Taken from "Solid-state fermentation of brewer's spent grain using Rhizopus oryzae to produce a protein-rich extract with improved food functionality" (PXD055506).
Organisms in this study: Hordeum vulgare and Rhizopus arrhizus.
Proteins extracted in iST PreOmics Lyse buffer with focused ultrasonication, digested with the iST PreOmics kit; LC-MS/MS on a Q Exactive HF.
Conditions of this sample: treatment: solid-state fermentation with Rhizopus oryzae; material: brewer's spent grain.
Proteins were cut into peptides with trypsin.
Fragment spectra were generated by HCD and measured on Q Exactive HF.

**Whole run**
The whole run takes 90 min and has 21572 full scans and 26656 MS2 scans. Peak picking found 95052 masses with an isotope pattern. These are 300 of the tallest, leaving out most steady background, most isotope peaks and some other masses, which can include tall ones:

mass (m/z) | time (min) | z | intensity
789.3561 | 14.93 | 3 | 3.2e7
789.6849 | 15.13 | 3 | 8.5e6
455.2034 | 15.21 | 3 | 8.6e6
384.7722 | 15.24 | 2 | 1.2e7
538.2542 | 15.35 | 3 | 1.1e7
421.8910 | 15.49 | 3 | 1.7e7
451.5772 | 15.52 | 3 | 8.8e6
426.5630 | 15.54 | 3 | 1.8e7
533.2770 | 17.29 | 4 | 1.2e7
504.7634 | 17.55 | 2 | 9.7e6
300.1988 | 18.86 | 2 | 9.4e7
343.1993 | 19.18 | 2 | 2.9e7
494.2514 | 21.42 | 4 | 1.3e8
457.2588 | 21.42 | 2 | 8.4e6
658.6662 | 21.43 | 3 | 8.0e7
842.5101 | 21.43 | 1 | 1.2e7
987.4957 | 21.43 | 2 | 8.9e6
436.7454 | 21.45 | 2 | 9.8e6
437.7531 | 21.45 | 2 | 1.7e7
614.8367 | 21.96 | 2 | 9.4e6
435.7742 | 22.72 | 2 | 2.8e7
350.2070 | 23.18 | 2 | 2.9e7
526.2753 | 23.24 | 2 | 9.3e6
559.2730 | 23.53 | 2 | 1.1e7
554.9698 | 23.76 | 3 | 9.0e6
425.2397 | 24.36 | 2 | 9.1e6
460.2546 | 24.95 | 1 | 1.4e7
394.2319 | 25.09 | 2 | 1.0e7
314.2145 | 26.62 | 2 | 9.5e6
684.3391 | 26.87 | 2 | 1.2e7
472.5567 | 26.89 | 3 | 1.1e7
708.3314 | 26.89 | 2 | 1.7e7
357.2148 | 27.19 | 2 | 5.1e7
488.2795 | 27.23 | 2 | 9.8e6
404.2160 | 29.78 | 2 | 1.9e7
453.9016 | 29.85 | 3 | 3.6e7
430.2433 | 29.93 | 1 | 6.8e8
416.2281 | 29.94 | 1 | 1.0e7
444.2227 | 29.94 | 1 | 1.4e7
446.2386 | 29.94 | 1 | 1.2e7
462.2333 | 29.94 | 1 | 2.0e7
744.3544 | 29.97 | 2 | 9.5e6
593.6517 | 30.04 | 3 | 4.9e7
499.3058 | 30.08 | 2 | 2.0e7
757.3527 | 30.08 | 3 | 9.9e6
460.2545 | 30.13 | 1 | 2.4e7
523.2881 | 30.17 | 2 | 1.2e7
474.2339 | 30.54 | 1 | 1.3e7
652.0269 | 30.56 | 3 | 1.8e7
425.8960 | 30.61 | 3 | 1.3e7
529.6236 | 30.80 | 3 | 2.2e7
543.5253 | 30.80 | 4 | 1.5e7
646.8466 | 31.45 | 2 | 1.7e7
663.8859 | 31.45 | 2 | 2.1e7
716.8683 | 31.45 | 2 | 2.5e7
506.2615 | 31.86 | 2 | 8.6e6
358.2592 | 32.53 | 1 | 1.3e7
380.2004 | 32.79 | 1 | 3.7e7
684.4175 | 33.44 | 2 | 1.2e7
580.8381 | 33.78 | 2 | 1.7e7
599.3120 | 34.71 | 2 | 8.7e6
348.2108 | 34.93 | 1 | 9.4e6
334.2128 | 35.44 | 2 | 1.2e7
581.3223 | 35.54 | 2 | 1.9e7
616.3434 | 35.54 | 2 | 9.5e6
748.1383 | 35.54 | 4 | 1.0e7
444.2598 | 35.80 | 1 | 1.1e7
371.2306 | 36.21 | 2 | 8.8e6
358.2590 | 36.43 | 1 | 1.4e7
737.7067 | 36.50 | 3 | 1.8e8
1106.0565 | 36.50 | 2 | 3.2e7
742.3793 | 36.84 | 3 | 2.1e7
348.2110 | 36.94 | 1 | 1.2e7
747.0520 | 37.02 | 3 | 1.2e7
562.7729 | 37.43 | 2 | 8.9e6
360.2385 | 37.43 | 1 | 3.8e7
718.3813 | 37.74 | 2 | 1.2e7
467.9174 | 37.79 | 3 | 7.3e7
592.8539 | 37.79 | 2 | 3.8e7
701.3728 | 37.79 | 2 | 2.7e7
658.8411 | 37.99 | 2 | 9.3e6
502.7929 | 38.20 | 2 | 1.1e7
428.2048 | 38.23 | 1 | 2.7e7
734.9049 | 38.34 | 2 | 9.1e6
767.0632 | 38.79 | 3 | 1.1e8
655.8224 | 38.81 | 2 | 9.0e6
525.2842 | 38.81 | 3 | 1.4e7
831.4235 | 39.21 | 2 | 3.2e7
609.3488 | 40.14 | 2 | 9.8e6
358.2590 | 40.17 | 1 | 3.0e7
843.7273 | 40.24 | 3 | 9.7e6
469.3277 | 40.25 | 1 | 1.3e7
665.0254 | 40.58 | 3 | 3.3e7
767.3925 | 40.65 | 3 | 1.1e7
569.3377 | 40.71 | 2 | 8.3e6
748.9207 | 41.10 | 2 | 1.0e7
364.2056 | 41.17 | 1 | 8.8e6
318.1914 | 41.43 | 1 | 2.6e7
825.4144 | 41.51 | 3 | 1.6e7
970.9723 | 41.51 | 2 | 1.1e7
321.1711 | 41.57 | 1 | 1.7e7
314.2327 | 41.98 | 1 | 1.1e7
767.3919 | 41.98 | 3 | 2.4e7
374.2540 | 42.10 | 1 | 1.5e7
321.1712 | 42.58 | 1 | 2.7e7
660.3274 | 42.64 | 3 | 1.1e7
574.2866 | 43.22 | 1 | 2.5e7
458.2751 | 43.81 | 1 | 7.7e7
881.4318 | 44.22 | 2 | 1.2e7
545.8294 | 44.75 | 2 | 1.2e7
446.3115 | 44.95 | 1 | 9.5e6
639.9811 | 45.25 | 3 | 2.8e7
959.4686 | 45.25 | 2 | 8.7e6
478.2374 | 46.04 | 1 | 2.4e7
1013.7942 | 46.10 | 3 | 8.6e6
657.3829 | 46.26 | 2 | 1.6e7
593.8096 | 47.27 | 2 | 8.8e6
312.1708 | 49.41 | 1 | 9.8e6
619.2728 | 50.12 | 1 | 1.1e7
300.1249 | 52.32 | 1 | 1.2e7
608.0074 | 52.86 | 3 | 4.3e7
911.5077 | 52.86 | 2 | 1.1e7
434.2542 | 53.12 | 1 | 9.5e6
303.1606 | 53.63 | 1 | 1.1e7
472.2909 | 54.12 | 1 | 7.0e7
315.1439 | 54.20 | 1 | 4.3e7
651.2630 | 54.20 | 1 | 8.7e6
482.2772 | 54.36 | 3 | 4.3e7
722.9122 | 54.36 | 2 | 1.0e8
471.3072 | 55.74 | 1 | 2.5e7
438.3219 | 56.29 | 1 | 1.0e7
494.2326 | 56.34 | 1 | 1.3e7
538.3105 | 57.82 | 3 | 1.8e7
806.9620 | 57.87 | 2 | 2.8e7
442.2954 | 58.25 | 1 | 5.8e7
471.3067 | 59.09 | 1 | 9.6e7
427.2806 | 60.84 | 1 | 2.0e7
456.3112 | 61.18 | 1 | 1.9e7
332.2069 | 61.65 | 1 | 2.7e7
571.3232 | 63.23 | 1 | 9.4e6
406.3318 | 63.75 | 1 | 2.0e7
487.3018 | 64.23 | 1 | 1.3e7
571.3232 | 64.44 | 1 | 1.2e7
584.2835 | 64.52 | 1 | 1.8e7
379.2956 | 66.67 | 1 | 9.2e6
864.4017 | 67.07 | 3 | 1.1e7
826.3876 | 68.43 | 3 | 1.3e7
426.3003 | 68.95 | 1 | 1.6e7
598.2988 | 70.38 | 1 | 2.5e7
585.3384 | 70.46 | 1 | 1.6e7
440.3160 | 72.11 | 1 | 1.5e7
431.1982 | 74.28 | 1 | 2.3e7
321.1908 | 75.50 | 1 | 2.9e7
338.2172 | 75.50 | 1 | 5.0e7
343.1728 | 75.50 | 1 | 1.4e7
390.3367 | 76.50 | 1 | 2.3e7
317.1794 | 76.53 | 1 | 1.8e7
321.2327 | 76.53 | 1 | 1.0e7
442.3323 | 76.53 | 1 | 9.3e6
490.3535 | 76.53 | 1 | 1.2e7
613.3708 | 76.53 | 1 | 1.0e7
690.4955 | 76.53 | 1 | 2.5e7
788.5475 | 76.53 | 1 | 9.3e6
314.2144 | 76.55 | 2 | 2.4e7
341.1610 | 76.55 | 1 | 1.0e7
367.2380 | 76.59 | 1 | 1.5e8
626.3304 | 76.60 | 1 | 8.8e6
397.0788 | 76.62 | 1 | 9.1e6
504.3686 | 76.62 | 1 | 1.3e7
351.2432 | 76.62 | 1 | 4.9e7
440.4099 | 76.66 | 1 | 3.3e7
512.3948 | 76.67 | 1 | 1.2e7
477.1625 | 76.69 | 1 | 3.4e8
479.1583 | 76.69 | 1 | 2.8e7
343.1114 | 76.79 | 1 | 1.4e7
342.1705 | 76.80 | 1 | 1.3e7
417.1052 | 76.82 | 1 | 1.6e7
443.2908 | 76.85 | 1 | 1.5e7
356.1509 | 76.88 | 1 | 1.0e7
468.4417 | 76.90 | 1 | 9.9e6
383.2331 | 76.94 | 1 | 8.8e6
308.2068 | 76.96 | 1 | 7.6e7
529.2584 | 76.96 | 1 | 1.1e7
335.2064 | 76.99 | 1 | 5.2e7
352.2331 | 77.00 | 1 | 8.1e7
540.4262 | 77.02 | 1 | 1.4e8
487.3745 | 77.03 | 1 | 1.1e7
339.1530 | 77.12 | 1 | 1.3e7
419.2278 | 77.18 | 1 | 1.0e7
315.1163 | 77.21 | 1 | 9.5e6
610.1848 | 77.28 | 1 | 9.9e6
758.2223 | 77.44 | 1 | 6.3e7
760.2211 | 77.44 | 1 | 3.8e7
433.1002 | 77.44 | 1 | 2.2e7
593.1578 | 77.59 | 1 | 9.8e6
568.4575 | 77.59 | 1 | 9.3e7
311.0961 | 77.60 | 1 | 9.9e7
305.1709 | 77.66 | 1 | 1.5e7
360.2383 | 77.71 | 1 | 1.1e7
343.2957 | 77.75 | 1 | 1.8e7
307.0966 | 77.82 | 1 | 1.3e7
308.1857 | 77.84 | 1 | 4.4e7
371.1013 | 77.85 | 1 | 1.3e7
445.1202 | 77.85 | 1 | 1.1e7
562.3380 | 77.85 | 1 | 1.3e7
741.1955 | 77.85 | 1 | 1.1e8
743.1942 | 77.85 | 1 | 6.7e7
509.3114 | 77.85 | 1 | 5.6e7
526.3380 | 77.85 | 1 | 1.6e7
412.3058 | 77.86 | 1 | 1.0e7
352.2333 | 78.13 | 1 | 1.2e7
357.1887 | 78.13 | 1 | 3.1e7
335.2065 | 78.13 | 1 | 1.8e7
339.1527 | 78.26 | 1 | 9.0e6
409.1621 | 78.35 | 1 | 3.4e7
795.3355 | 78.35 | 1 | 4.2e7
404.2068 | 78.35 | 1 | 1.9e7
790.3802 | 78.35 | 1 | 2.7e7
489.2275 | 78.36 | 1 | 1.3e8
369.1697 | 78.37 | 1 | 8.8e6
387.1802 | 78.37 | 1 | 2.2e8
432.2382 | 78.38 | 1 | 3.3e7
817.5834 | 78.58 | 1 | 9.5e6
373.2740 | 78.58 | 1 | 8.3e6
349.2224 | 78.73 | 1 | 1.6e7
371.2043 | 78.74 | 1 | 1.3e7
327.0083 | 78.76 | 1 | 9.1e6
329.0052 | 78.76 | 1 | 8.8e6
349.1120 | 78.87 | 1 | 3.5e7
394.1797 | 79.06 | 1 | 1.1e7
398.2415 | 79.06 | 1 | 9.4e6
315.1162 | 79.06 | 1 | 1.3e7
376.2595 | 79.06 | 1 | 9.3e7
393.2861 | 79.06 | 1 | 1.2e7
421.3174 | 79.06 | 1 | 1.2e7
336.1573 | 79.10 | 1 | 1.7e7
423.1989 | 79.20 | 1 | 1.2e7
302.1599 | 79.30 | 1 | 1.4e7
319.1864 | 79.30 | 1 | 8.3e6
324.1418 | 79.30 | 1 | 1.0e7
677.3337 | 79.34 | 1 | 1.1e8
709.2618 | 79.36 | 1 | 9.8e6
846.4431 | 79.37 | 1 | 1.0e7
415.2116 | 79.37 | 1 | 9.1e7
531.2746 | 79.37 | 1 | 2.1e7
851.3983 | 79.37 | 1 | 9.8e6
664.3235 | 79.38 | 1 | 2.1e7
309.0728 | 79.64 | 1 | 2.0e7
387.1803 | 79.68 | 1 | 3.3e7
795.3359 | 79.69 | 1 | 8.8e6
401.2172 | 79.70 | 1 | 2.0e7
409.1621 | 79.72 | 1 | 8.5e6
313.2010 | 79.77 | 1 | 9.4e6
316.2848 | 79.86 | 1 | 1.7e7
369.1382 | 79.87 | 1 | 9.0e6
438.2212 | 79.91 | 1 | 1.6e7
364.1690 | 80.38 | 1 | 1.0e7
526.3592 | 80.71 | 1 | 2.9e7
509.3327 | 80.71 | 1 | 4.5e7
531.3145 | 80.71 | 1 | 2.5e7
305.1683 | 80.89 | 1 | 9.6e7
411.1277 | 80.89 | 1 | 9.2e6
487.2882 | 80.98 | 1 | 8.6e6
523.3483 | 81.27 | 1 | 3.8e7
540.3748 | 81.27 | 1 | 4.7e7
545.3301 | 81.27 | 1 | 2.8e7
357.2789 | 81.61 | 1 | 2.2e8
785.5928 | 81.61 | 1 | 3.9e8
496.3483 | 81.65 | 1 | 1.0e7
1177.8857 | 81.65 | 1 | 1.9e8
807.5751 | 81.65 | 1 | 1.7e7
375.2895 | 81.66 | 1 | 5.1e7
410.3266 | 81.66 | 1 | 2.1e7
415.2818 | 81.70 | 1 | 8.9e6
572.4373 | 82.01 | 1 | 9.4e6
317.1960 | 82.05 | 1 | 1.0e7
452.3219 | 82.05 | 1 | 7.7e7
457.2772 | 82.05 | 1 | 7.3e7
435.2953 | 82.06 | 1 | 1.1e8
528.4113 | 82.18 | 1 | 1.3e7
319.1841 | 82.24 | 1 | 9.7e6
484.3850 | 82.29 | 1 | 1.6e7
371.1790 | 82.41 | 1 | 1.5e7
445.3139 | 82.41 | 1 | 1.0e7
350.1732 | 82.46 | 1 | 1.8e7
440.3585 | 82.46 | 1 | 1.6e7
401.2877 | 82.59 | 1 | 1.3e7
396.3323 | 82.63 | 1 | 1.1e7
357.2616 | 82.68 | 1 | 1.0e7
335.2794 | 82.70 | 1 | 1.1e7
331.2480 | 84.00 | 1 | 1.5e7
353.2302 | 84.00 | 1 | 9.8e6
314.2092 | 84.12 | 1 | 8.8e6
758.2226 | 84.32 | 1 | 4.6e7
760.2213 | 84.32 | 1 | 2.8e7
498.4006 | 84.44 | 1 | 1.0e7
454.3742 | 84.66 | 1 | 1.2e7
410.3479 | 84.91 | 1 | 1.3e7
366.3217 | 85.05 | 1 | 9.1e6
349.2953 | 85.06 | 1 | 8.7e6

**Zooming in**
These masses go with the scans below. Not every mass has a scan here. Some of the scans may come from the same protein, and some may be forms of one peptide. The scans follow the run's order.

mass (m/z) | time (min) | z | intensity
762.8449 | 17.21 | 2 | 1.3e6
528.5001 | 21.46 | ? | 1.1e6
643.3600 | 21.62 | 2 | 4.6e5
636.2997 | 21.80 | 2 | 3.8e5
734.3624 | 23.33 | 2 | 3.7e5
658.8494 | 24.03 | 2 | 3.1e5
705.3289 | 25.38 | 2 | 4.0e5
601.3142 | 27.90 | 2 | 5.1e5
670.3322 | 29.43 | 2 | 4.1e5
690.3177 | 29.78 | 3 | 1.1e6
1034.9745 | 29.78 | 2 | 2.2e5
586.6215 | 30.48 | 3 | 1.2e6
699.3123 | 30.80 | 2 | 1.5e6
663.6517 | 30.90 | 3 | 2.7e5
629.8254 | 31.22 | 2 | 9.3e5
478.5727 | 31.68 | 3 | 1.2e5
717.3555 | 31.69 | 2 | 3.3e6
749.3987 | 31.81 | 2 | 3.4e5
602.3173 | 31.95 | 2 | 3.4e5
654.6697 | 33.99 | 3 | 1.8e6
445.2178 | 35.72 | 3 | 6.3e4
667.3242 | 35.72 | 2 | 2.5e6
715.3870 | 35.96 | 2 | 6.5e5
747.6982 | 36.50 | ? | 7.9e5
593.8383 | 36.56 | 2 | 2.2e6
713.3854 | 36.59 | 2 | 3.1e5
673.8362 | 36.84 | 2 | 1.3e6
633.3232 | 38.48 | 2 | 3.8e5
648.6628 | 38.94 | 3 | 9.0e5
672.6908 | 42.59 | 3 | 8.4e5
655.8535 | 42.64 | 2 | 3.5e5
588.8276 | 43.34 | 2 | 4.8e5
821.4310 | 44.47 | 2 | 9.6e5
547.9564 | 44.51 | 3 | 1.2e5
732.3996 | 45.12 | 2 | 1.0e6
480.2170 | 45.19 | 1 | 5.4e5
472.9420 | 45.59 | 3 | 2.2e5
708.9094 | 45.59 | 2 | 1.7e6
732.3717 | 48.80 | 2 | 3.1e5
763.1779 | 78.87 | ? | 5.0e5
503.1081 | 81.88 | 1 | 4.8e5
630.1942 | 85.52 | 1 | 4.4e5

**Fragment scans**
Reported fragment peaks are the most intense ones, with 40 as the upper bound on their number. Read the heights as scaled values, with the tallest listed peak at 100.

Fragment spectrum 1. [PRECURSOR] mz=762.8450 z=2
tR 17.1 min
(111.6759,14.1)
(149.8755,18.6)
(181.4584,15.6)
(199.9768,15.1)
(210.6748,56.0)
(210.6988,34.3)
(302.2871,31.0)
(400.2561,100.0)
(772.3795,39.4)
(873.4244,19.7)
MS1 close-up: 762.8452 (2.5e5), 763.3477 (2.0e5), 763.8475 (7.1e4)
Best hit: STGENYTGAEDPGVK - 0.60
Source protein: Transaldolase (G6F51_001369, A0A9P7CFS5), if the peptide is right
Annotation:
| m/z | ion |
|---|---|
| 400.2561 | y4 |
| 772.3795 | y8 |
| 873.4244 | y9 |

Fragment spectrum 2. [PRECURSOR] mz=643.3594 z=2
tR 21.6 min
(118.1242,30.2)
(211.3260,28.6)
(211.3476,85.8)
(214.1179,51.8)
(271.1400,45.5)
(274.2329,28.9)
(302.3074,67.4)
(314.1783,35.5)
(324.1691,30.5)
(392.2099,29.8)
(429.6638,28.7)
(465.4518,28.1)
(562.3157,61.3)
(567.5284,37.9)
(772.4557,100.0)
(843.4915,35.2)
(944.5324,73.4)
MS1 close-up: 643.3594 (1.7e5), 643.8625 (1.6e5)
Best hit: VNGATAPIGISASK - 0.99
Source protein: KOW domain-containing protein (G6F51_011866, A0A9P7C442)
Annotation:
| m/z | ion |
|---|---|
| 214.1179 | b2 |
| 271.1400 | b3 |
| 324.1691 | b4-H2O |
| 392.2099 | y4 |
| 562.3157 | y6 |
| 772.4557 | y8 |
| 843.4915 | y9 |
| 944.5324 | y10 |

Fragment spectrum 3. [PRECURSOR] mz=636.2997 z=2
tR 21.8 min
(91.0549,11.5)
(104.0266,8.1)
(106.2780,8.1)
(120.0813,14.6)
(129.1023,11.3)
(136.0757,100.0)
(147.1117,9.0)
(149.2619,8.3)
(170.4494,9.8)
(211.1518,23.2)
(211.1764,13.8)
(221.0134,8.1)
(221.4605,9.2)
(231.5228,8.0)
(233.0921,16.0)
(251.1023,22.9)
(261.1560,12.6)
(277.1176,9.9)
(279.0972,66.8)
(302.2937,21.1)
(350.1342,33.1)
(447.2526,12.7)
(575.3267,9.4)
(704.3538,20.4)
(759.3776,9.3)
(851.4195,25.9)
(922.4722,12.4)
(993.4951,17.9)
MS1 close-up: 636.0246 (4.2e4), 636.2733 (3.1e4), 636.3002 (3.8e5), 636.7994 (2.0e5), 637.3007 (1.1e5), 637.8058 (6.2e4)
Best hit: YDAAFEQSVNK - 0.99
Source protein: V-type proton ATPase subunit C (G6F64_008377, A0A9P6X4Z4)
Annotation:
| m/z | ion |
|---|---|
| 120.0813 | imm F |
| 129.1023 | y1-H2O |
| 136.0757 | imm Y |
| 147.1117 | y1 |
| 251.1023 | a2 |
| 261.1560 | y2 |
| 277.1176 | internal FE |
| 279.0972 | b2 |
| 350.1342 | b3 |
| 447.2526 | y4 |
| 704.3538 | y6 |
| 851.4195 | y7 |
| 922.4722 | y8 |
| 993.4951 | y9 |

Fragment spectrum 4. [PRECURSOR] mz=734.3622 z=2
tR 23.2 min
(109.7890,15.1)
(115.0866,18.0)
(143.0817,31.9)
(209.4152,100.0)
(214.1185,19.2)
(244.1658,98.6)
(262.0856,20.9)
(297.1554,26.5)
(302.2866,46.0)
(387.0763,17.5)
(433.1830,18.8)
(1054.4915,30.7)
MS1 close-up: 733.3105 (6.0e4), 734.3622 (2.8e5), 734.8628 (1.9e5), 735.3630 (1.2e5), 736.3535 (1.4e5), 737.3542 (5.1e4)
Best hit: AAATVNM[Oxidation]TYGLDPK - 0.90
Source protein: Fumarate hydratase, mitochondrial (FUMR, P55250)
Annotation:
| m/z | ion |
|---|---|
| 115.0866 | a2 |
| 143.0817 | b2 |
| 214.1185 | b3 |
| 244.1658 | y2 |
| 262.0856 | internal NM[Oxidation] |
| 297.1554 | b4-H2O |
| 1054.4915 | y9 |

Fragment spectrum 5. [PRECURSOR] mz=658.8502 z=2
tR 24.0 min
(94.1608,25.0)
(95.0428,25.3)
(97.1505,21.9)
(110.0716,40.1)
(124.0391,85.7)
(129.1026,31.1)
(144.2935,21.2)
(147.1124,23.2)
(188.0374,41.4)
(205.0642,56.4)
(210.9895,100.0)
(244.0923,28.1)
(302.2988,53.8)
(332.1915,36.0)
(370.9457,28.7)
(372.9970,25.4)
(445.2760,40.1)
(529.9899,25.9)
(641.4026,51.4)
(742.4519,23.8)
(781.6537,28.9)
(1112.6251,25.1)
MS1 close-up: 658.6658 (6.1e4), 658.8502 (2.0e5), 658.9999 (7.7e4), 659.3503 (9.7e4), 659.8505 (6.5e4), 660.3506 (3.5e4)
Best hit: GM[Oxidation]AGLETPVIQGK - 0.99
Source protein: glutaryl-CoA dehydrogenase (ETF) (G6F64_001082, A0A9P7BXD6)
Annotation:
| m/z | ion |
|---|---|
| 129.1026 | y1-H2O |
| 147.1124 | y1 |
| 205.0642 | b2 |
| 332.1915 | y3 |
| 445.2760 | y4 |
| 641.4026 | y6 |
| 742.4519 | y7 |
| 1112.6251 | y11 |

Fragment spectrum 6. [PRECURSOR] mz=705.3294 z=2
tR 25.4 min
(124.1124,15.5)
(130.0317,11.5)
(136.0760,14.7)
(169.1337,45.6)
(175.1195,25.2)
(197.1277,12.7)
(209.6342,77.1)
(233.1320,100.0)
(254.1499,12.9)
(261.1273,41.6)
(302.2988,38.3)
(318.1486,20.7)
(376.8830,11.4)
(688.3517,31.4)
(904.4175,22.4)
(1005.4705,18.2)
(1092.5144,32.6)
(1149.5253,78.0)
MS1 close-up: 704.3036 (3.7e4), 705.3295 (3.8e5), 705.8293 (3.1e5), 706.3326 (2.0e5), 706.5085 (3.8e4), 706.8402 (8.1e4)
Best hit: M[Oxidation]LGSTTDNWNVR - 0.99
Source protein: Uncharacterized protein (G6F51_012013, A0A9P6XXW6)
Annotation:
| m/z | ion |
|---|---|
| 175.1195 | y1 |
| 197.1277 | b2-CH4SO |
| 233.1320 | a2 |
| 254.1499 | b3-CH4SO |
| 261.1273 | b2 |
| 318.1486 | b3 |
| 688.3517 | y5 |
| 904.4175 | y7 |
| 1005.4705 | y8 |
| 1092.5144 | y9 |
| 1149.5253 | y10 |

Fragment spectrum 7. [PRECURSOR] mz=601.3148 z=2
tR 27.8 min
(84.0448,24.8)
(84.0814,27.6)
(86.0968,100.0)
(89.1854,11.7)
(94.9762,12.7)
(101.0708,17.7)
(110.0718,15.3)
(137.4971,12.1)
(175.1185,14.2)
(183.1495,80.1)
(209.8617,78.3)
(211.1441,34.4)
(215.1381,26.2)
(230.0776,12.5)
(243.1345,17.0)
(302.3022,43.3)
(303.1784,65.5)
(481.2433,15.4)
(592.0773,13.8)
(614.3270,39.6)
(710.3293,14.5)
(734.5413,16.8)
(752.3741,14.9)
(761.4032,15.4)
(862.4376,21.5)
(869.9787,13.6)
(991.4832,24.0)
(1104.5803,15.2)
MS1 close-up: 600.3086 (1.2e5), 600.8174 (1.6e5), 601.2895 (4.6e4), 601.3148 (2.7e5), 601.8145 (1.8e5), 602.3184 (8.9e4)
Best hit: PLETFPVDQR - 0.99
Source protein: Sulfide:quinone oxidoreductase, mitochondrial (G6F51_004721, A0A9P7CCH9)
Annotation:
| m/z | ion |
|---|---|
| 84.0448 | imm E-H2O |
| 86.0968 | imm L/I |
| 101.0708 | imm Q |
| 175.1185 | y1 |
| 183.1495 | a2 |
| 211.1441 | b2 |
| 215.1381 | internal LE-CO |
| 243.1345 | internal LE |
| 303.1784 | y2 |
| 614.3270 | y5 |
| 761.4032 | y6 |
| 862.4376 | y7 |
| 991.4832 | y8 |
| 1104.5803 | y9 |

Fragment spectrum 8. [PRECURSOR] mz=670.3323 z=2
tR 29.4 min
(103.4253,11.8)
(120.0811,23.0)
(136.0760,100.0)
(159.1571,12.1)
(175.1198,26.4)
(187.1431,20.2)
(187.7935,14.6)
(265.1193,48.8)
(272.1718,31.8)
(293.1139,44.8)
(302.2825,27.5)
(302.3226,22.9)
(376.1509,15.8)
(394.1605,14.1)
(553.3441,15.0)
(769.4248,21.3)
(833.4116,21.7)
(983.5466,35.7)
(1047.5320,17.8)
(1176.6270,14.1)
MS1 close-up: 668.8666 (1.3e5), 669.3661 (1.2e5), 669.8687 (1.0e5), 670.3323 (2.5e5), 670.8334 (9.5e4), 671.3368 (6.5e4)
Best hit: YETLTDM[Oxidation]VVPR - 0.99
Source protein: V-type proton ATPase subunit C (G6F64_008377, A0A9P6X4Z4)
Annotation:
| m/z | ion |
|---|---|
| 136.0760 | imm Y |
| 175.1198 | y1 |
| 265.1193 | a2 |
| 272.1718 | y2 |
| 293.1139 | b2 |
| 376.1509 | b3-H2O |
| 394.1605 | b3 |
| 553.3441 | y5-CH4SO |
| 769.4248 | y7-CH4SO |
| 833.4116 | y7 |
| 983.5466 | y9-CH4SO |
| 1047.5320 | y9 |

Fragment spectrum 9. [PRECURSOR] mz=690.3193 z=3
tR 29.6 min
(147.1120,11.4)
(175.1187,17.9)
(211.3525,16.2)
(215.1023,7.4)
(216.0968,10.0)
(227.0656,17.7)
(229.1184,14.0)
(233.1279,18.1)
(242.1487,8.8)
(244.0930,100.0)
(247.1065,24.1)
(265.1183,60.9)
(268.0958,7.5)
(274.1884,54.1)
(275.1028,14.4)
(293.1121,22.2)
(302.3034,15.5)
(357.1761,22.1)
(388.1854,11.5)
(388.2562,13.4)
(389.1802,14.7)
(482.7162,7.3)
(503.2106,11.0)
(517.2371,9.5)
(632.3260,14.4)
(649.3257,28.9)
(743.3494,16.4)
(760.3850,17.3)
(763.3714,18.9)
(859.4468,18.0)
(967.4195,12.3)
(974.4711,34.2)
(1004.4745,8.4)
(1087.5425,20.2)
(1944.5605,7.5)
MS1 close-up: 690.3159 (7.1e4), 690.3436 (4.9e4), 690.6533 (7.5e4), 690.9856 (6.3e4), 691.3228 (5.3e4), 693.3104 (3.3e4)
Best hit: DQIQPYQQTGM[Oxidation]NPYDVR - 0.90
Source protein: Carboxypeptidase (G6F51_002297, A0A9P7CF63)
Annotation:
| m/z | ion |
|---|---|
| 175.1187 | y1 |
| 216.0968 | a2 |
| 227.0656 | b2-NH3 |
| 244.0930 | b2 |
| 274.1884 | y2 |
| 357.1761 | b3 |
| 389.1802 | internal QPY |
| 517.2371 | internal QPYQ |
| 649.3257 | y5 |
| 763.3714 | y6 |
| 967.4195 | y8 |
| 1004.4745 | y9-CH4SO |

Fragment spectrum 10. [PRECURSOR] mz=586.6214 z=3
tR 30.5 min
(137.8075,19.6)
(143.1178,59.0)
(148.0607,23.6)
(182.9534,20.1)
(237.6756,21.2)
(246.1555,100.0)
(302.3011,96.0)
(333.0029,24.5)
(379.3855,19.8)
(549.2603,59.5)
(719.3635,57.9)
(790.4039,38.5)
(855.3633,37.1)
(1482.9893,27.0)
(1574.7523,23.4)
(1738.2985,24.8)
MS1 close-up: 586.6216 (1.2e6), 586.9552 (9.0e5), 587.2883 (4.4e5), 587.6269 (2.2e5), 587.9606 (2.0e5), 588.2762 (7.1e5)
Best hit: IDDHM[Oxidation]GIGIAGLTSDAR - 0.90
Source protein: Proteasome subunit alpha type (G6F64_000755, A0A9P6XJY9)
Annotation:
| m/z | ion |
|---|---|
| 246.1555 | y2 |
| 549.2603 | y5 |
| 719.3635 | y7 |
| 790.4039 | y8 |
| 855.3633 | b8 |

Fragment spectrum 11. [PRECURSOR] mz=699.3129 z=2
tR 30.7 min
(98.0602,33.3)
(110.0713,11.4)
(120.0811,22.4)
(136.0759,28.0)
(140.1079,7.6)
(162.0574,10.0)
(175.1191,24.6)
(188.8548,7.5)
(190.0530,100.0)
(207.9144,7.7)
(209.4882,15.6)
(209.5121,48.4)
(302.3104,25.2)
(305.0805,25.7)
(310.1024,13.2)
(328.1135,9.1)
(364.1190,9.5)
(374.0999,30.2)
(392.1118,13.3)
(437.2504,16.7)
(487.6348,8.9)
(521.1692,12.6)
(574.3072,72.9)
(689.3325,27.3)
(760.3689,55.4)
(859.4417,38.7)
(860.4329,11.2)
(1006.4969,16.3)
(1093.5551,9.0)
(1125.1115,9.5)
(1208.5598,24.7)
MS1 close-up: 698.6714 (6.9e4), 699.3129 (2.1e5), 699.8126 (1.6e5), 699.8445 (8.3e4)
Best hit: [Acetyl]-M[Oxidation]DSFVADHYVR - 0.99
Source protein: Uncharacterized protein (G6F51_005348, A0A9P7CBT6)
Annotation:
| m/z | ion |
|---|---|
| 110.0713 | imm H |
| 120.0811 | imm F |
| 136.0759 | imm Y |
| 162.0574 | a1 |
| 175.1191 | y1 |
| 190.0530 | b1 |
| 305.0805 | b2 |
| 328.1135 | b3-CH4SO |
| 364.1190 | a3 |
| 374.0999 | b3-H2O |
| 392.1118 | b3 |
| 437.2504 | y3 |
| 521.1692 | b4-H2O |
| 574.3072 | y4 |
| 689.3325 | y5 |
| 760.3689 | y6 |
| 859.4417 | y7 |
| 1006.4969 | y8 |
| 1093.5551 | y9 |
| 1208.5598 | y10 |

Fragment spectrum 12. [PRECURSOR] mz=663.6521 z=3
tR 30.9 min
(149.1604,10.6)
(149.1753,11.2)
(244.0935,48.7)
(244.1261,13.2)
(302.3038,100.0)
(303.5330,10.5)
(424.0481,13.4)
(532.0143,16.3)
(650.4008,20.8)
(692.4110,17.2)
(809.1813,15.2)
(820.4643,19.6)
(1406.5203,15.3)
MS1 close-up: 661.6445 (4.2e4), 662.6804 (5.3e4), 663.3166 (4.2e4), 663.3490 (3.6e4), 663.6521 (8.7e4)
Best hit: DQVEESVDEHQYQLLR isolated at M+1 - 0.60
Source protein: RRM domain-containing protein (G6F64_000415, A0A9P6XKG9), if the peptide is right
Annotation:
| m/z | ion |
|---|---|
| 244.0935 | b2 |
| 692.4110 | y5 |
| 820.4643 | y6 |

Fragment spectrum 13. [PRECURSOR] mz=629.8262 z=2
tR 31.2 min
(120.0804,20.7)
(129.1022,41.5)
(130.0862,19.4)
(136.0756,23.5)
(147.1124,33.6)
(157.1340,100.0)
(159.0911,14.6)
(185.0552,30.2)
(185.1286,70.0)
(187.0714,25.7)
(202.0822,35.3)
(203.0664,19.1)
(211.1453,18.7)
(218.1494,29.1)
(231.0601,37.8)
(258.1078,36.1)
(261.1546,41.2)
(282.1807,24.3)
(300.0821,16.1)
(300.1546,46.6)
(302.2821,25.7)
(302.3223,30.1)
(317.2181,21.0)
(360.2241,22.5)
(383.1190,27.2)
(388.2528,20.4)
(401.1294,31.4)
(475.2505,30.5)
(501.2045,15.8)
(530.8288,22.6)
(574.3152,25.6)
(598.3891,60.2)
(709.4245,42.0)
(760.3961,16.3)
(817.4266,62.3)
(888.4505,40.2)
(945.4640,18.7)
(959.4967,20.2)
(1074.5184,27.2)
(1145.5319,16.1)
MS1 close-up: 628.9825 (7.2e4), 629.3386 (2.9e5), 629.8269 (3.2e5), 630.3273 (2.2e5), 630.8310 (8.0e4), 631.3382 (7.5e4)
Best hit: LADAAGWVDVNK - 0.99
Source protein: Sulfide:quinone oxidoreductase, mitochondrial (G6F51_004721, A0A9P7CCH9)
Annotation:
| m/z | ion |
|---|---|
| 129.1022 | y1-H2O |
| 130.0862 | y1-NH3 |
| 147.1124 | y1 |
| 157.1340 | a2 |
| 159.0911 | imm W |
| 185.1286 | b2 |
| 187.0714 | internal AD |
| 258.1078 | internal ADA |
| 261.1546 | y2 |
| 300.1546 | b3 |
| 360.2241 | y3 |
| 475.2505 | y4 |
| 574.3152 | y5 |
| 760.3961 | y6 |
| 817.4266 | y7 |
| 888.4505 | y8 |
| 959.4967 | y9 |
| 1074.5184 | y10 |

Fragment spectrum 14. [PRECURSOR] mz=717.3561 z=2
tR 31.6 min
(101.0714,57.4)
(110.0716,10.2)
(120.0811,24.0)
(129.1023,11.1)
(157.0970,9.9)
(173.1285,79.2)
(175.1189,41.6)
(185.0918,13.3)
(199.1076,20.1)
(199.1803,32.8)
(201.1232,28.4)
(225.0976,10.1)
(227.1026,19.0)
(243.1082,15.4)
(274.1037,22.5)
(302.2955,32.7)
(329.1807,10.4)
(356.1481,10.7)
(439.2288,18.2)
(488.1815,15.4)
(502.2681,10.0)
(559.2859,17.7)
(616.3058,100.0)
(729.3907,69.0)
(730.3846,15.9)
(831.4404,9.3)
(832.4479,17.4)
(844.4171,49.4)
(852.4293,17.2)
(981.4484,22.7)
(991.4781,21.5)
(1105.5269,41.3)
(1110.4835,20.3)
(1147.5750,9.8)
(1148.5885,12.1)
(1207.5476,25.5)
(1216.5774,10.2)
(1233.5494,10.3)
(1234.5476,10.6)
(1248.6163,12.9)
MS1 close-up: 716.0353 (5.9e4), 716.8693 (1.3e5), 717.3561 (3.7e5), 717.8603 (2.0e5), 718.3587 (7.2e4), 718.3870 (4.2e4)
Best hit: SLQNFDIGGPTER - 0.99
Source protein: Fumarate hydratase, mitochondrial (FUMR, P55250)
Annotation:
| m/z | ion |
|---|---|
| 101.0714 | imm Q |
| 120.0811 | imm F |
| 173.1285 | a2 |
| 175.1189 | y1 |
| 199.1076 | internal PT |
| 201.1232 | b2 |
| 243.1082 | internal QN |
| 329.1807 | b3 |
| 502.2681 | y4 |
| 559.2859 | y5 |
| 616.3058 | y6 |
| 729.3907 | y7 |
| 844.4171 | y8 |
| 991.4781 | y9 |
| 1105.5269 | y10 |

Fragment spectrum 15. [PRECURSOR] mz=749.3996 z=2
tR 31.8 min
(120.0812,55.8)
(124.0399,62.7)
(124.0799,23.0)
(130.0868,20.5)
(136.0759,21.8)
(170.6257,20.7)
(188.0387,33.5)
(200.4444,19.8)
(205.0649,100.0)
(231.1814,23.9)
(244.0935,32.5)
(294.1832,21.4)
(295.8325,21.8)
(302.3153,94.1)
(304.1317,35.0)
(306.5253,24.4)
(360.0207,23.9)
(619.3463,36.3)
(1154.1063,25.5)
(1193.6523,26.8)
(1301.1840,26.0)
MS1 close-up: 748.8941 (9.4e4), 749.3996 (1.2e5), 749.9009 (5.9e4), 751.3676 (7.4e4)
Best hit: GM[Oxidation]VFAIDKPEVFK isolated at M+1 - 0.70
Source protein: Nascent polypeptide-associated complex subunit alpha (G6F51_000271, A0A9P7CHA5), if the peptide is right
Annotation:
| m/z | ion |
|---|---|
| 120.0812 | imm F |
| 130.0868 | y1-NH3 |
| 205.0649 | b2 |
| 294.1832 | y2 |
| 304.1317 | b3 |
| 619.3463 | y5 |
| 1193.6523 | y10 |

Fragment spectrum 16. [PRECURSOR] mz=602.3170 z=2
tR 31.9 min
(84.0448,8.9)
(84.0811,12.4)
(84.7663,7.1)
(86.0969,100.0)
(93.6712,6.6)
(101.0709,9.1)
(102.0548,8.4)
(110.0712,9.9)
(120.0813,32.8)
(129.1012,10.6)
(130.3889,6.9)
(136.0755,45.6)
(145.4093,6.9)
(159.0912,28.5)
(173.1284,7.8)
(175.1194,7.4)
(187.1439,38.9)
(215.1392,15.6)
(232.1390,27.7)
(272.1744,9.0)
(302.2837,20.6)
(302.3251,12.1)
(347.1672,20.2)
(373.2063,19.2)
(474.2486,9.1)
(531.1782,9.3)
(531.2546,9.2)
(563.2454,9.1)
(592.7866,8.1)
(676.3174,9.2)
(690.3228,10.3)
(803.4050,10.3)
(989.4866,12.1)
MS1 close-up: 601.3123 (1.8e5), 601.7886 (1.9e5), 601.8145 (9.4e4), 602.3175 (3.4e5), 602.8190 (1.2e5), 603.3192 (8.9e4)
Best hit: TLWLSETPEK - 0.99
Source protein: Endonuclease/exonuclease/phosphatase domain-containing protein (G6F51_005198, A0A9P6YDW8)
Annotation:
| m/z | ion |
|---|---|
| 84.0448 | imm E-H2O |
| 84.0811 | imm K-NH3 |
| 86.0969 | imm L/I |
| 102.0548 | imm E |
| 129.1012 | y1-H2O |
| 159.0912 | imm W |
| 187.1439 | a2 |
| 215.1392 | b2 |
| 373.2063 | y3 |
| 474.2486 | y4 |
| 690.3228 | y6 |
| 803.4050 | y7 |
| 989.4866 | y8 |

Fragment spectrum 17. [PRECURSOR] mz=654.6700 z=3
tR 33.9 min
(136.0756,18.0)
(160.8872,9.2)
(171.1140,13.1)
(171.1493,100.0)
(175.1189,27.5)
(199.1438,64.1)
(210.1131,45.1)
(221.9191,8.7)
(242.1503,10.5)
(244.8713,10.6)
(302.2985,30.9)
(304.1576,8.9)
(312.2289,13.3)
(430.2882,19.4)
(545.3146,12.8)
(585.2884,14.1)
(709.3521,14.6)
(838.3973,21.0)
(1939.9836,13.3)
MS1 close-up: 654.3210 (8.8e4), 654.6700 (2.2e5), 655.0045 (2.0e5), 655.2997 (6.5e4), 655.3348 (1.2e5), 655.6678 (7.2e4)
Best hit: VVISPTGTIDGDFDDVRR - 0.90
Source protein: Cytosol aminopeptidase domain-containing protein (G6F51_003180, A0A9P6YJE4)
Annotation:
| m/z | ion |
|---|---|
| 171.1493 | a2 |
| 175.1189 | y1 |
| 199.1438 | b2 |
| 312.2289 | b3 |
| 430.2882 | y3 |
| 545.3146 | y4 |
| 585.2884 | internal PTGTID |

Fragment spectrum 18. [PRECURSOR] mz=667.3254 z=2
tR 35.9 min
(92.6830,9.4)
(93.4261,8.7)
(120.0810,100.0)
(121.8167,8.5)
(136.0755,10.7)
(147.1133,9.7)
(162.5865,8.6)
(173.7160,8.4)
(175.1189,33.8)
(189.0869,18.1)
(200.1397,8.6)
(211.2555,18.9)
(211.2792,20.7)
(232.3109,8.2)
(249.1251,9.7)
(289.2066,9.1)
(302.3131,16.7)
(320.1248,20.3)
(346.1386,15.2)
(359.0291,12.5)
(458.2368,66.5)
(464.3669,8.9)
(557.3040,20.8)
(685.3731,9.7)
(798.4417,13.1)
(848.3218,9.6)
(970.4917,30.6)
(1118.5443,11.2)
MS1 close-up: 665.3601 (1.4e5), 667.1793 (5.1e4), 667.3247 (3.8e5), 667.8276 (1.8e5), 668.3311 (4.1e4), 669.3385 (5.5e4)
Best hit: DTFGDLQVPADR - 0.95
Source protein: Fumarate hydratase, mitochondrial (FUMR, P55250)
Annotation:
| m/z | ion |
|---|---|
| 120.0810 | imm F |
| 175.1189 | y1 |
| 189.0869 | a2 |
| 249.1251 | internal TF |
| 320.1248 | internal FGD |
| 346.1386 | b3-H2O |
| 458.2368 | y4 |
| 557.3040 | y5 |
| 685.3731 | y6 |
| 798.4417 | y7 |
| 970.4917 | y9 |

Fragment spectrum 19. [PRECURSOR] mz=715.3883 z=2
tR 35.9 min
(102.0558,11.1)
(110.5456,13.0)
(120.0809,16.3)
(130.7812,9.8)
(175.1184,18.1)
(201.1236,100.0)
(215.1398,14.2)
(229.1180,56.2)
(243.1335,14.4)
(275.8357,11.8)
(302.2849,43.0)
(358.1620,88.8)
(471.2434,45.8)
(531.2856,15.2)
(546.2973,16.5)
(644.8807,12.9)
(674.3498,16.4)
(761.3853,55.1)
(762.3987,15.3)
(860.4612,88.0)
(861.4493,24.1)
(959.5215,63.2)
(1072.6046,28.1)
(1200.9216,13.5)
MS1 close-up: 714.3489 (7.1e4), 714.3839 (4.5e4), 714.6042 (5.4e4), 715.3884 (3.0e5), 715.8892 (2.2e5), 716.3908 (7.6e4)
Best hit: DIELVVSQANVSR - 0.99
Source protein: Nascent polypeptide-associated complex subunit alpha (G6F51_000271, A0A9P7CHA5)
Annotation:
| m/z | ion |
|---|---|
| 102.0558 | imm E |
| 175.1184 | y1 |
| 201.1236 | a2 |
| 215.1398 | internal IE-CO |
| 229.1180 | b2 |
| 243.1335 | internal IE |
| 358.1620 | b3 |
| 471.2434 | b4 |
| 546.2973 | y5 |
| 674.3498 | y6 |
| 761.3853 | y7 |
| 860.4612 | y8 |
| 959.5215 | y9 |
| 1072.6046 | y10 |

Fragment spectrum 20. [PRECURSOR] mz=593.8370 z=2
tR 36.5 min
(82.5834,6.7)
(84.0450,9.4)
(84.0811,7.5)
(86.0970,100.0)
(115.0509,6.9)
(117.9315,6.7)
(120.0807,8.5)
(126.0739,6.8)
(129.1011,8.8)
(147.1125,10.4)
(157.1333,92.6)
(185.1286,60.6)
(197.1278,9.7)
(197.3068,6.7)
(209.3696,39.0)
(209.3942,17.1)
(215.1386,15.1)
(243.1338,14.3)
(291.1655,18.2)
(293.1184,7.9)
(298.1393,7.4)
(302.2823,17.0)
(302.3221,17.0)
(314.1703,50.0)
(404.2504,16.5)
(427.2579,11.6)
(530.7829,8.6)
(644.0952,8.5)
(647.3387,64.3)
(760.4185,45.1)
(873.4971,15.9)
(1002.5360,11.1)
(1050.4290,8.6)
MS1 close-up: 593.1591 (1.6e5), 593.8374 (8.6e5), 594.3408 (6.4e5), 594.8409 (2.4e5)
Best hit: AIELLGGELGSK - 0.99
Source protein: Fumarate hydratase, mitochondrial (FUMR, P55250)
Annotation:
| m/z | ion |
|---|---|
| 84.0450 | imm E-H2O |
| 84.0811 | imm K-NH3 |
| 86.0970 | imm L/I |
| 115.0509 | internal GG |
| 129.1011 | y1-H2O |
| 147.1125 | y1 |
| 157.1333 | a2 |
| 185.1286 | b2 |
| 215.1386 | internal IE-CO |
| 243.1338 | internal IE |
| 291.1655 | y3 |
| 314.1703 | b3 |
| 404.2504 | y4 |
| 427.2579 | b4 |
| 647.3387 | y7 |
| 760.4185 | y8 |
| 873.4971 | y9 |
| 1002.5360 | y10 |

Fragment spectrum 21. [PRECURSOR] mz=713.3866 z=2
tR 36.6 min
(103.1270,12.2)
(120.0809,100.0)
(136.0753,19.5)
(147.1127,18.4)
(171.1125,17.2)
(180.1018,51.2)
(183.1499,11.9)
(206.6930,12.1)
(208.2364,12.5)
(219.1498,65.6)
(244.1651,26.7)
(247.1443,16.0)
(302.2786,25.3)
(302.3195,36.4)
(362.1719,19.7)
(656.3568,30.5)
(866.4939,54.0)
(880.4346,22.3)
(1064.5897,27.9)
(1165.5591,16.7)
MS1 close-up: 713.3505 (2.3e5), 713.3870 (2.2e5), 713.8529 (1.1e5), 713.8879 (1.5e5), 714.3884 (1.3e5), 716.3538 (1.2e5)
Best hit: FVDPTPLPDSIPK - 0.99
Source protein: NADH-ubiquinone oxidoreductase (G6F51_005049, A0A9P6YE42)
Annotation:
| m/z | ion |
|---|---|
| 120.0809 | imm F |
| 147.1127 | y1 |
| 219.1498 | a2 |
| 244.1651 | y2 |
| 247.1443 | b2 |
| 362.1719 | b3 |
| 656.3568 | y6 |
| 866.4939 | y8 |
| 1064.5897 | y10 |

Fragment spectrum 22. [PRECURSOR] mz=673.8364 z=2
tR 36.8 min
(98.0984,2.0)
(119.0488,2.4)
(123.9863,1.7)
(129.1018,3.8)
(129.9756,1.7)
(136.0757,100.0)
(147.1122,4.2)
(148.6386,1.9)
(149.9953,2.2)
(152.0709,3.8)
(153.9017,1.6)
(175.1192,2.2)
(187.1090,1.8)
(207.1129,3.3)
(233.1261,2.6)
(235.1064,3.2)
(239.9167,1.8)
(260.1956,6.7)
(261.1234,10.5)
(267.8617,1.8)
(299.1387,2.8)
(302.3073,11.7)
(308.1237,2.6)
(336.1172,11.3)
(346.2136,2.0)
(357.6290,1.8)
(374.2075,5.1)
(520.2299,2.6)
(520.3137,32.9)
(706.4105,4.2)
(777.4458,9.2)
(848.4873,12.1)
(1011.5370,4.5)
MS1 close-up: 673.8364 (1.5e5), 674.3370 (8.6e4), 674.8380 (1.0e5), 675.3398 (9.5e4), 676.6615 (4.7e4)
Best hit: DGYYAASVPYIK - 0.99
Source protein: Glutathione S-transferase (G6F51_006232, A0A9P7CB09)
Annotation:
| m/z | ion |
|---|---|
| 129.1018 | y1-H2O |
| 136.0757 | imm Y |
| 147.1122 | y1 |
| 187.1090 | internal SV |
| 207.1129 | internal YA-CO |
| 233.1261 | internal PY-CO |
| 235.1064 | internal YA |
| 260.1956 | y2 |
| 261.1234 | internal PY |
| 308.1237 | a3 |
| 336.1172 | b3 |
| 374.2075 | internal PYI |
| 520.3137 | y4 |
| 706.4105 | y6 |
| 777.4458 | y7 |
| 848.4873 | y8 |
| 1011.5370 | y9 |

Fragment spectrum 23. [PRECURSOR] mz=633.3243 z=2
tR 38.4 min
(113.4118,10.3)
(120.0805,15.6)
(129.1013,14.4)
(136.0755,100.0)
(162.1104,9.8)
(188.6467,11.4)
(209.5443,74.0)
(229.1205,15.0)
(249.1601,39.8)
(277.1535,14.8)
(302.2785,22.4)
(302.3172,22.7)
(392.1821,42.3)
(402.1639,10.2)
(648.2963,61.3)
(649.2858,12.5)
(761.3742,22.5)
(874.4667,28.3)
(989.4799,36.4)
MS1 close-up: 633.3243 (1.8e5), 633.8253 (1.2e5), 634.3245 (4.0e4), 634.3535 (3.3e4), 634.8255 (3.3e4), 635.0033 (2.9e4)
Best hit: YLDLLGEETGR - 0.90
Source protein: Proteasome subunit alpha type (G6F64_000755, A0A9P6XJY9)
Annotation:
| m/z | ion |
|---|---|
| 136.0755 | imm Y |
| 249.1601 | a2 |
| 277.1535 | b2 |
| 392.1821 | b3 |
| 648.2963 | y6 |
| 761.3742 | y7 |
| 874.4667 | y8 |
| 989.4799 | y9 |

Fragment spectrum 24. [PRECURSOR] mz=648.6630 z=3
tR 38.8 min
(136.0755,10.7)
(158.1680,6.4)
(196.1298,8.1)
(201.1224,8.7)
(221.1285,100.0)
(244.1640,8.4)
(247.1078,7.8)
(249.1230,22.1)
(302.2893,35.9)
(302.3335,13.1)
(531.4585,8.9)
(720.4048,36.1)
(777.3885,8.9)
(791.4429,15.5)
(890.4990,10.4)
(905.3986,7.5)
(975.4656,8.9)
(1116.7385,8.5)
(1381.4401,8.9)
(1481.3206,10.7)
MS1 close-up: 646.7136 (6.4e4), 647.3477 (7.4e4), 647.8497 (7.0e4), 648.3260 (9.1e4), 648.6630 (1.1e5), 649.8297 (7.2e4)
Best hit: TFEYDFIHVAPPQGPPK isolated at M+1 - 0.90
Source protein: Sulfide:quinone oxidoreductase, mitochondrial (G6F51_004721, A0A9P7CCH9)
Annotation:
| m/z | ion |
|---|---|
| 136.0755 | imm Y |
| 221.1285 | a2 |
| 244.1640 | y2 |
| 249.1230 | b2 |
| 720.4048 | y7 |
| 791.4429 | y8 |
| 890.4990 | y9 |

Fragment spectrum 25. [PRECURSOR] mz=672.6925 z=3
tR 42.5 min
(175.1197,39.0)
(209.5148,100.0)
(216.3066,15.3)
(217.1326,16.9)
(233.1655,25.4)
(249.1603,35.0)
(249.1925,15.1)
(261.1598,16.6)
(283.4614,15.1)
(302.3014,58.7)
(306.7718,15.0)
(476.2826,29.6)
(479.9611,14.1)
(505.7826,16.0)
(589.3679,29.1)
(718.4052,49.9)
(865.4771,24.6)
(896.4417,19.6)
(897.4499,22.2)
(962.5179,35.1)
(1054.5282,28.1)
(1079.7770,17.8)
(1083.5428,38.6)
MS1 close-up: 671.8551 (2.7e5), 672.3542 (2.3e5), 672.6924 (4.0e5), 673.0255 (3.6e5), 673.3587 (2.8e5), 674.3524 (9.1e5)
Best hit: IYNAGHVLADPFEISTLR - 0.90
Source protein: Cytosol aminopeptidase domain-containing protein (G6F51_003180, A0A9P6YJE4)
Annotation:
| m/z | ion |
|---|---|
| 175.1197 | y1 |
| 249.1603 | a2 |
| 476.2826 | y4 |
| 589.3679 | y5 |
| 718.4052 | y6 |
| 865.4771 | y7 |
| 962.5179 | y8 |
| 1054.5282 | b10 |

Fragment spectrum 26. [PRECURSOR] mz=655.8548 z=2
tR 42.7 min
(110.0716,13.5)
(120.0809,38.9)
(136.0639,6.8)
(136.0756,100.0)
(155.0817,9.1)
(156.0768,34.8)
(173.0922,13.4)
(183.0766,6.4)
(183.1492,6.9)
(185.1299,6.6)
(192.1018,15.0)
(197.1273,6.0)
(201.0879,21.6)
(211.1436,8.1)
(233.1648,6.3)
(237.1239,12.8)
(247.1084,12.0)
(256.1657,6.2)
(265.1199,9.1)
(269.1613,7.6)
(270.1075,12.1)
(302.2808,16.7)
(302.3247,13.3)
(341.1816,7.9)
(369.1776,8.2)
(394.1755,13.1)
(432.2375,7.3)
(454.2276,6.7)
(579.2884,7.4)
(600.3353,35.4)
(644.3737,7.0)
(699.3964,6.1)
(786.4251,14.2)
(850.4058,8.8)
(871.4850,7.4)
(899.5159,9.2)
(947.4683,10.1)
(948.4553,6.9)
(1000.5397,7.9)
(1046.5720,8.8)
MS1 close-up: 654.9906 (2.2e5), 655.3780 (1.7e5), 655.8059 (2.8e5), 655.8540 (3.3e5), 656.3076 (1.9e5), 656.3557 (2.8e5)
Best hit: YTFISVPALGDK - 0.99
Source protein: V-type proton ATPase subunit C (G6F64_008377, A0A9P6X4Z4)
Annotation:
| m/z | ion |
|---|---|
| 120.0809 | imm F |
| 136.0756 | imm Y |
| 197.1273 | internal VP |
| 237.1239 | a2 |
| 247.1084 | b2-H2O |
| 265.1199 | b2 |
| 394.1755 | b3-H2O |
| 432.2375 | y4 |
| 454.2276 | internal PALGD |
| 600.3353 | y6 |
| 699.3964 | y7 |
| 786.4251 | y8 |
| 899.5159 | y9 |
| 1046.5720 | y10 |

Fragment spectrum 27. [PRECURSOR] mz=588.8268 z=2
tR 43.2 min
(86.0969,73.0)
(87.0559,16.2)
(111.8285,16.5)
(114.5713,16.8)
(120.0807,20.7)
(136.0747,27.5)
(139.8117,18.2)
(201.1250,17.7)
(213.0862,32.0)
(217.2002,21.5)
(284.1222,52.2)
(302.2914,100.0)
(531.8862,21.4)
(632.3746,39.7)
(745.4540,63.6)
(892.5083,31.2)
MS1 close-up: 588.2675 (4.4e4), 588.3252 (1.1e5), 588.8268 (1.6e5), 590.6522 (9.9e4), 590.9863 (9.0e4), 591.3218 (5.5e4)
Best hit: DPAFLVLTGSR isolated at M+1 - 0.90
Source protein: Endonuclease/exonuclease/phosphatase domain-containing protein (G6F51_005198, A0A9P6YDW8)
Annotation:
| m/z | ion |
|---|---|
| 86.0969 | imm L/I |
| 120.0807 | imm F |
| 213.0862 | b2 |
| 284.1222 | b3 |
| 632.3746 | y6 |
| 745.4540 | y7 |
| 892.5083 | y8 |

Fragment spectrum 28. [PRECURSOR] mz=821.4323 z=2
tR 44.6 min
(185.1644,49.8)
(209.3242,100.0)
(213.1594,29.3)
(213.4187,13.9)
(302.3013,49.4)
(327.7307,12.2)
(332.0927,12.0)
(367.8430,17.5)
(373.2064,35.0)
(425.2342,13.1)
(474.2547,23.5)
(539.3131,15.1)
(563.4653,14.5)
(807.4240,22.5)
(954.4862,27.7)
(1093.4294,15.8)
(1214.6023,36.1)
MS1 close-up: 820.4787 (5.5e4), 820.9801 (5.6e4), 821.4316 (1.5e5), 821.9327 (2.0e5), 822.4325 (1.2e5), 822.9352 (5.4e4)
Best hit: IVTNPYFSFVTPEK - 0.90
Source protein: Uncharacterized protein (G6F51_007986, A0A9P7C901)
Annotation:
| m/z | ion |
|---|---|
| 185.1644 | a2 |
| 213.1594 | b2 |
| 373.2064 | y3 |
| 474.2547 | y4 |
| 807.4240 | y7 |
| 954.4862 | y8 |
| 1214.6023 | y10 |

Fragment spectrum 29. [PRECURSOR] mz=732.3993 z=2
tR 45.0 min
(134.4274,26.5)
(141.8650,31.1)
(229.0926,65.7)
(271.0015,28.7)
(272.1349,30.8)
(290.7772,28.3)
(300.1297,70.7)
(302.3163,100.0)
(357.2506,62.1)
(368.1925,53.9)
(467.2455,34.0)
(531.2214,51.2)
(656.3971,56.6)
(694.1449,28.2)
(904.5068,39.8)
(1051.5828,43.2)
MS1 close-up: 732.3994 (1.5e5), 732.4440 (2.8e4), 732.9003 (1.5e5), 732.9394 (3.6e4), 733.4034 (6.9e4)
Best hit: GGNALFTFPTTPLK - 0.90
Source protein: Sulfide:quinone oxidoreductase, mitochondrial (G6F51_004721, A0A9P7CCH9)
Annotation:
| m/z | ion |
|---|---|
| 229.0926 | b3 |
| 272.1349 | a4 |
| 300.1297 | b4 |
| 357.2506 | y3 |
| 656.3971 | y6 |
| 904.5068 | y8 |
| 1051.5828 | y9 |

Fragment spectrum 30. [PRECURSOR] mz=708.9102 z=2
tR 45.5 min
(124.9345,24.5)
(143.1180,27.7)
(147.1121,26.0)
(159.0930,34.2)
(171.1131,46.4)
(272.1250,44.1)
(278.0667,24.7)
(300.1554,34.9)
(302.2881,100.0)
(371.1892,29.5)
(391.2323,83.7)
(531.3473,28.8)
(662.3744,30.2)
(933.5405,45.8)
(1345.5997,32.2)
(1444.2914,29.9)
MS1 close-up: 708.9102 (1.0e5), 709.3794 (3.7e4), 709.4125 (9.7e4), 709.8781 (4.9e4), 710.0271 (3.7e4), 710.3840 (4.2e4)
Best hit: VAEAIASITGLPFK - 0.99
Source protein: Fumarate hydratase, mitochondrial (FUMR, P55250)
Annotation:
| m/z | ion |
|---|---|
| 143.1180 | a2 |
| 147.1121 | y1 |
| 171.1131 | b2 |
| 272.1250 | internal AEA |
| 300.1554 | b3 |
| 371.1892 | b4 |
| 391.2323 | y3 |
| 662.3744 | y6 |
| 933.5405 | y9 |

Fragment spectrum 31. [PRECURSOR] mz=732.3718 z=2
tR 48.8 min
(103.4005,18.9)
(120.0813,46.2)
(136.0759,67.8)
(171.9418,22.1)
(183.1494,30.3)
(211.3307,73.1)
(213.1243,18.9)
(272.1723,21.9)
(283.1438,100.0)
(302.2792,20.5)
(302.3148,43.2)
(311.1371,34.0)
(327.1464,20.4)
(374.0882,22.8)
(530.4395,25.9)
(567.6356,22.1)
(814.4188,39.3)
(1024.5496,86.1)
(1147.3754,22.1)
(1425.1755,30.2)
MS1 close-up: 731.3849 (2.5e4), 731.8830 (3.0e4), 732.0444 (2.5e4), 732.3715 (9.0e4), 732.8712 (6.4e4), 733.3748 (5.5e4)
Best hit: YFEPIWNELPR - 0.90
Source protein: Adenylosuccinate lyase (G6F64_008470, A0A9P6X5D4)
Annotation:
| m/z | ion |
|---|---|
| 120.0813 | imm F |
| 136.0759 | imm Y |
| 272.1723 | y2 |
| 283.1438 | a2 |
| 311.1371 | b2 |
| 814.4188 | y6 |
| 1024.5496 | y8 |

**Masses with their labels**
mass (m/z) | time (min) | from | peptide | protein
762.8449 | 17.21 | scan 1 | STGENYTGAEDPGVK (uncertain) | Transaldolase (A0A9P7CFS5), if the peptide is right
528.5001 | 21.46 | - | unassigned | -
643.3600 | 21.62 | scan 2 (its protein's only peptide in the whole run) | VNGATAPIGISASK | KOW domain-containing protein (A0A9P7C442) (rests on one peptide)
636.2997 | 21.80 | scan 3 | YDAAFEQSVNK | V-type proton ATPase subunit C (A0A9P6X4Z4)
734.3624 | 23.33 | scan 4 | AAATVNM[Oxidation]TYGLDPK | FUMR
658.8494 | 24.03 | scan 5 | GM[Oxidation]AGLETPVIQGK | glutaryl-CoA dehydrogenase (ETF) (A0A9P7BXD6)
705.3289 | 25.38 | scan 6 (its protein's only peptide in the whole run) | M[Oxidation]LGSTTDNWNVR | Uncharacterized protein (A0A9P6XXW6) (rests on one peptide)
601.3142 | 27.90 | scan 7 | PLETFPVDQR | Sulfide:quinone oxidoreductase, mitochondrial (A0A9P7CCH9)
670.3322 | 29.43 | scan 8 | YETLTDM[Oxidation]VVPR | V-type proton ATPase subunit C (A0A9P6X4Z4)
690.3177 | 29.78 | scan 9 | DQIQPYQQTGM[Oxidation]NPYDVR | Carboxypeptidase (A0A9P7CF63)
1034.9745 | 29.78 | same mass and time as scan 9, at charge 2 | DQIQPYQQTGM[Oxidation]NPYDVR | Carboxypeptidase (A0A9P7CF63)
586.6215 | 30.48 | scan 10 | IDDHM[Oxidation]GIGIAGLTSDAR | Proteasome subunit alpha type (A0A9P6XJY9)
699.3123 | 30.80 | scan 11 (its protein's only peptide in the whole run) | [Acetyl]-M[Oxidation]DSFVADHYVR | Uncharacterized protein (A0A9P7CBT6) (rests on one peptide)
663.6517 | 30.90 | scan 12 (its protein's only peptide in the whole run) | DQVEESVDEHQYQLLR isolated at M+1 (uncertain) | RRM domain-containing protein (A0A9P6XKG9), if the peptide is right (rests on one peptide)
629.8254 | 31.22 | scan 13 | LADAAGWVDVNK | Sulfide:quinone oxidoreductase, mitochondrial (A0A9P7CCH9)
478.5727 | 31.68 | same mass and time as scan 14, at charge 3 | SLQNFDIGGPTER | FUMR
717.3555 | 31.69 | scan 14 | SLQNFDIGGPTER | FUMR
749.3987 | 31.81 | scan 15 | GM[Oxidation]VFAIDKPEVFK isolated at M+1 (uncertain) | Nascent polypeptide-associated complex subunit alpha (A0A9P7CHA5), if the peptide is right
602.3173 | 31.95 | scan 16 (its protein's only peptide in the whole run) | TLWLSETPEK | Endonuclease/exonuclease/phosphatase domain-containing protein (A0A9P6YDW8) (rests on one peptide)
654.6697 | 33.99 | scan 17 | VVISPTGTIDGDFDDVRR | Cytosol aminopeptidase domain-containing protein (A0A9P6YJE4)
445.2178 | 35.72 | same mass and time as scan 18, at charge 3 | DTFGDLQVPADR | FUMR
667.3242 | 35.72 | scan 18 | DTFGDLQVPADR | FUMR
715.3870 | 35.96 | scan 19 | DIELVVSQANVSR | Nascent polypeptide-associated complex subunit alpha (A0A9P7CHA5)
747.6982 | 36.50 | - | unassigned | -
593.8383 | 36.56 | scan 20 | AIELLGGELGSK | FUMR
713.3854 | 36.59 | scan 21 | FVDPTPLPDSIPK | NADH-ubiquinone oxidoreductase (A0A9P6YE42)
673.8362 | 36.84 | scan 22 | DGYYAASVPYIK | Glutathione S-transferase (A0A9P7CB09)
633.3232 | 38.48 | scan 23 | YLDLLGEETGR | Proteasome subunit alpha type (A0A9P6XJY9)
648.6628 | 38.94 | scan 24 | TFEYDFIHVAPPQGPPK isolated at M+1 | Sulfide:quinone oxidoreductase, mitochondrial (A0A9P7CCH9)
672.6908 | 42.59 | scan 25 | IYNAGHVLADPFEISTLR | Cytosol aminopeptidase domain-containing protein (A0A9P6YJE4)
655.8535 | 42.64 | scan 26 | YTFISVPALGDK | V-type proton ATPase subunit C (A0A9P6X4Z4)
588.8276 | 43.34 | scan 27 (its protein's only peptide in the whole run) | DPAFLVLTGSR isolated at M+1 | Endonuclease/exonuclease/phosphatase domain-containing protein (A0A9P6YDW8) (rests on one peptide)
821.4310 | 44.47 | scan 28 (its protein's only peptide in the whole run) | IVTNPYFSFVTPEK | Uncharacterized protein (A0A9P7C901) (rests on one peptide)
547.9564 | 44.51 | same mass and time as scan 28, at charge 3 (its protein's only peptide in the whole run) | IVTNPYFSFVTPEK | Uncharacterized protein (A0A9P7C901) (rests on one peptide)
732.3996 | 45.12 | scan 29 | GGNALFTFPTTPLK | Sulfide:quinone oxidoreductase, mitochondrial (A0A9P7CCH9)
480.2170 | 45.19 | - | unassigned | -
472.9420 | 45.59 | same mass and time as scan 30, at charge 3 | VAEAIASITGLPFK | FUMR
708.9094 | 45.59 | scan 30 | VAEAIASITGLPFK | FUMR
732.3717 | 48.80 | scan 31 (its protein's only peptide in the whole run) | YFEPIWNELPR | Adenylosuccinate lyase (A0A9P6X5D4) (rests on one peptide)
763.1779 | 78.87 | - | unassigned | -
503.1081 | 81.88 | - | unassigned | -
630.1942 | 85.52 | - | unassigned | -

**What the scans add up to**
- Scans 3, 8 and 26: 3 peptides of V-type proton ATPase subunit C (G6F64_008377, A0A9P6X4Z4). These scans cover residues 3-14, 57-67 and 194-204 of its 380 residues.
- Scans 4, 14, 18, 20 and 30: 5 peptides of Fumarate hydratase, mitochondrial (FUMR, P55250). These scans cover residues 38-49, 58-70, 85-98, 144-155 and 276-289 of its 494 residues.
- Scans 7, 13, 24 and 29: 4 peptides of Sulfide:quinone oxidoreductase, mitochondrial (G6F51_004721, A0A9P7CCH9). These scans cover residues 173-186, 272-288, 295-306 and 387-396 of its 441 residues.
- Scans 10 and 23: 2 peptides of Proteasome subunit alpha type (G6F64_000755, A0A9P6XJY9). These scans cover residues 66-82 and 232-242 of its 278 residues.
- Scans 16 and 27: 2 peptides of Endonuclease/exonuclease/phosphatase domain-containing protein (G6F51_005198, A0A9P6YDW8). These scans cover residues 107-116 and 191-201 of its 360 residues.
- Scans 17 and 25: 2 peptides of Cytosol aminopeptidase domain-containing protein (G6F51_003180, A0A9P6YJE4). These scans cover residues 75-92 and 432-449 of its 543 residues.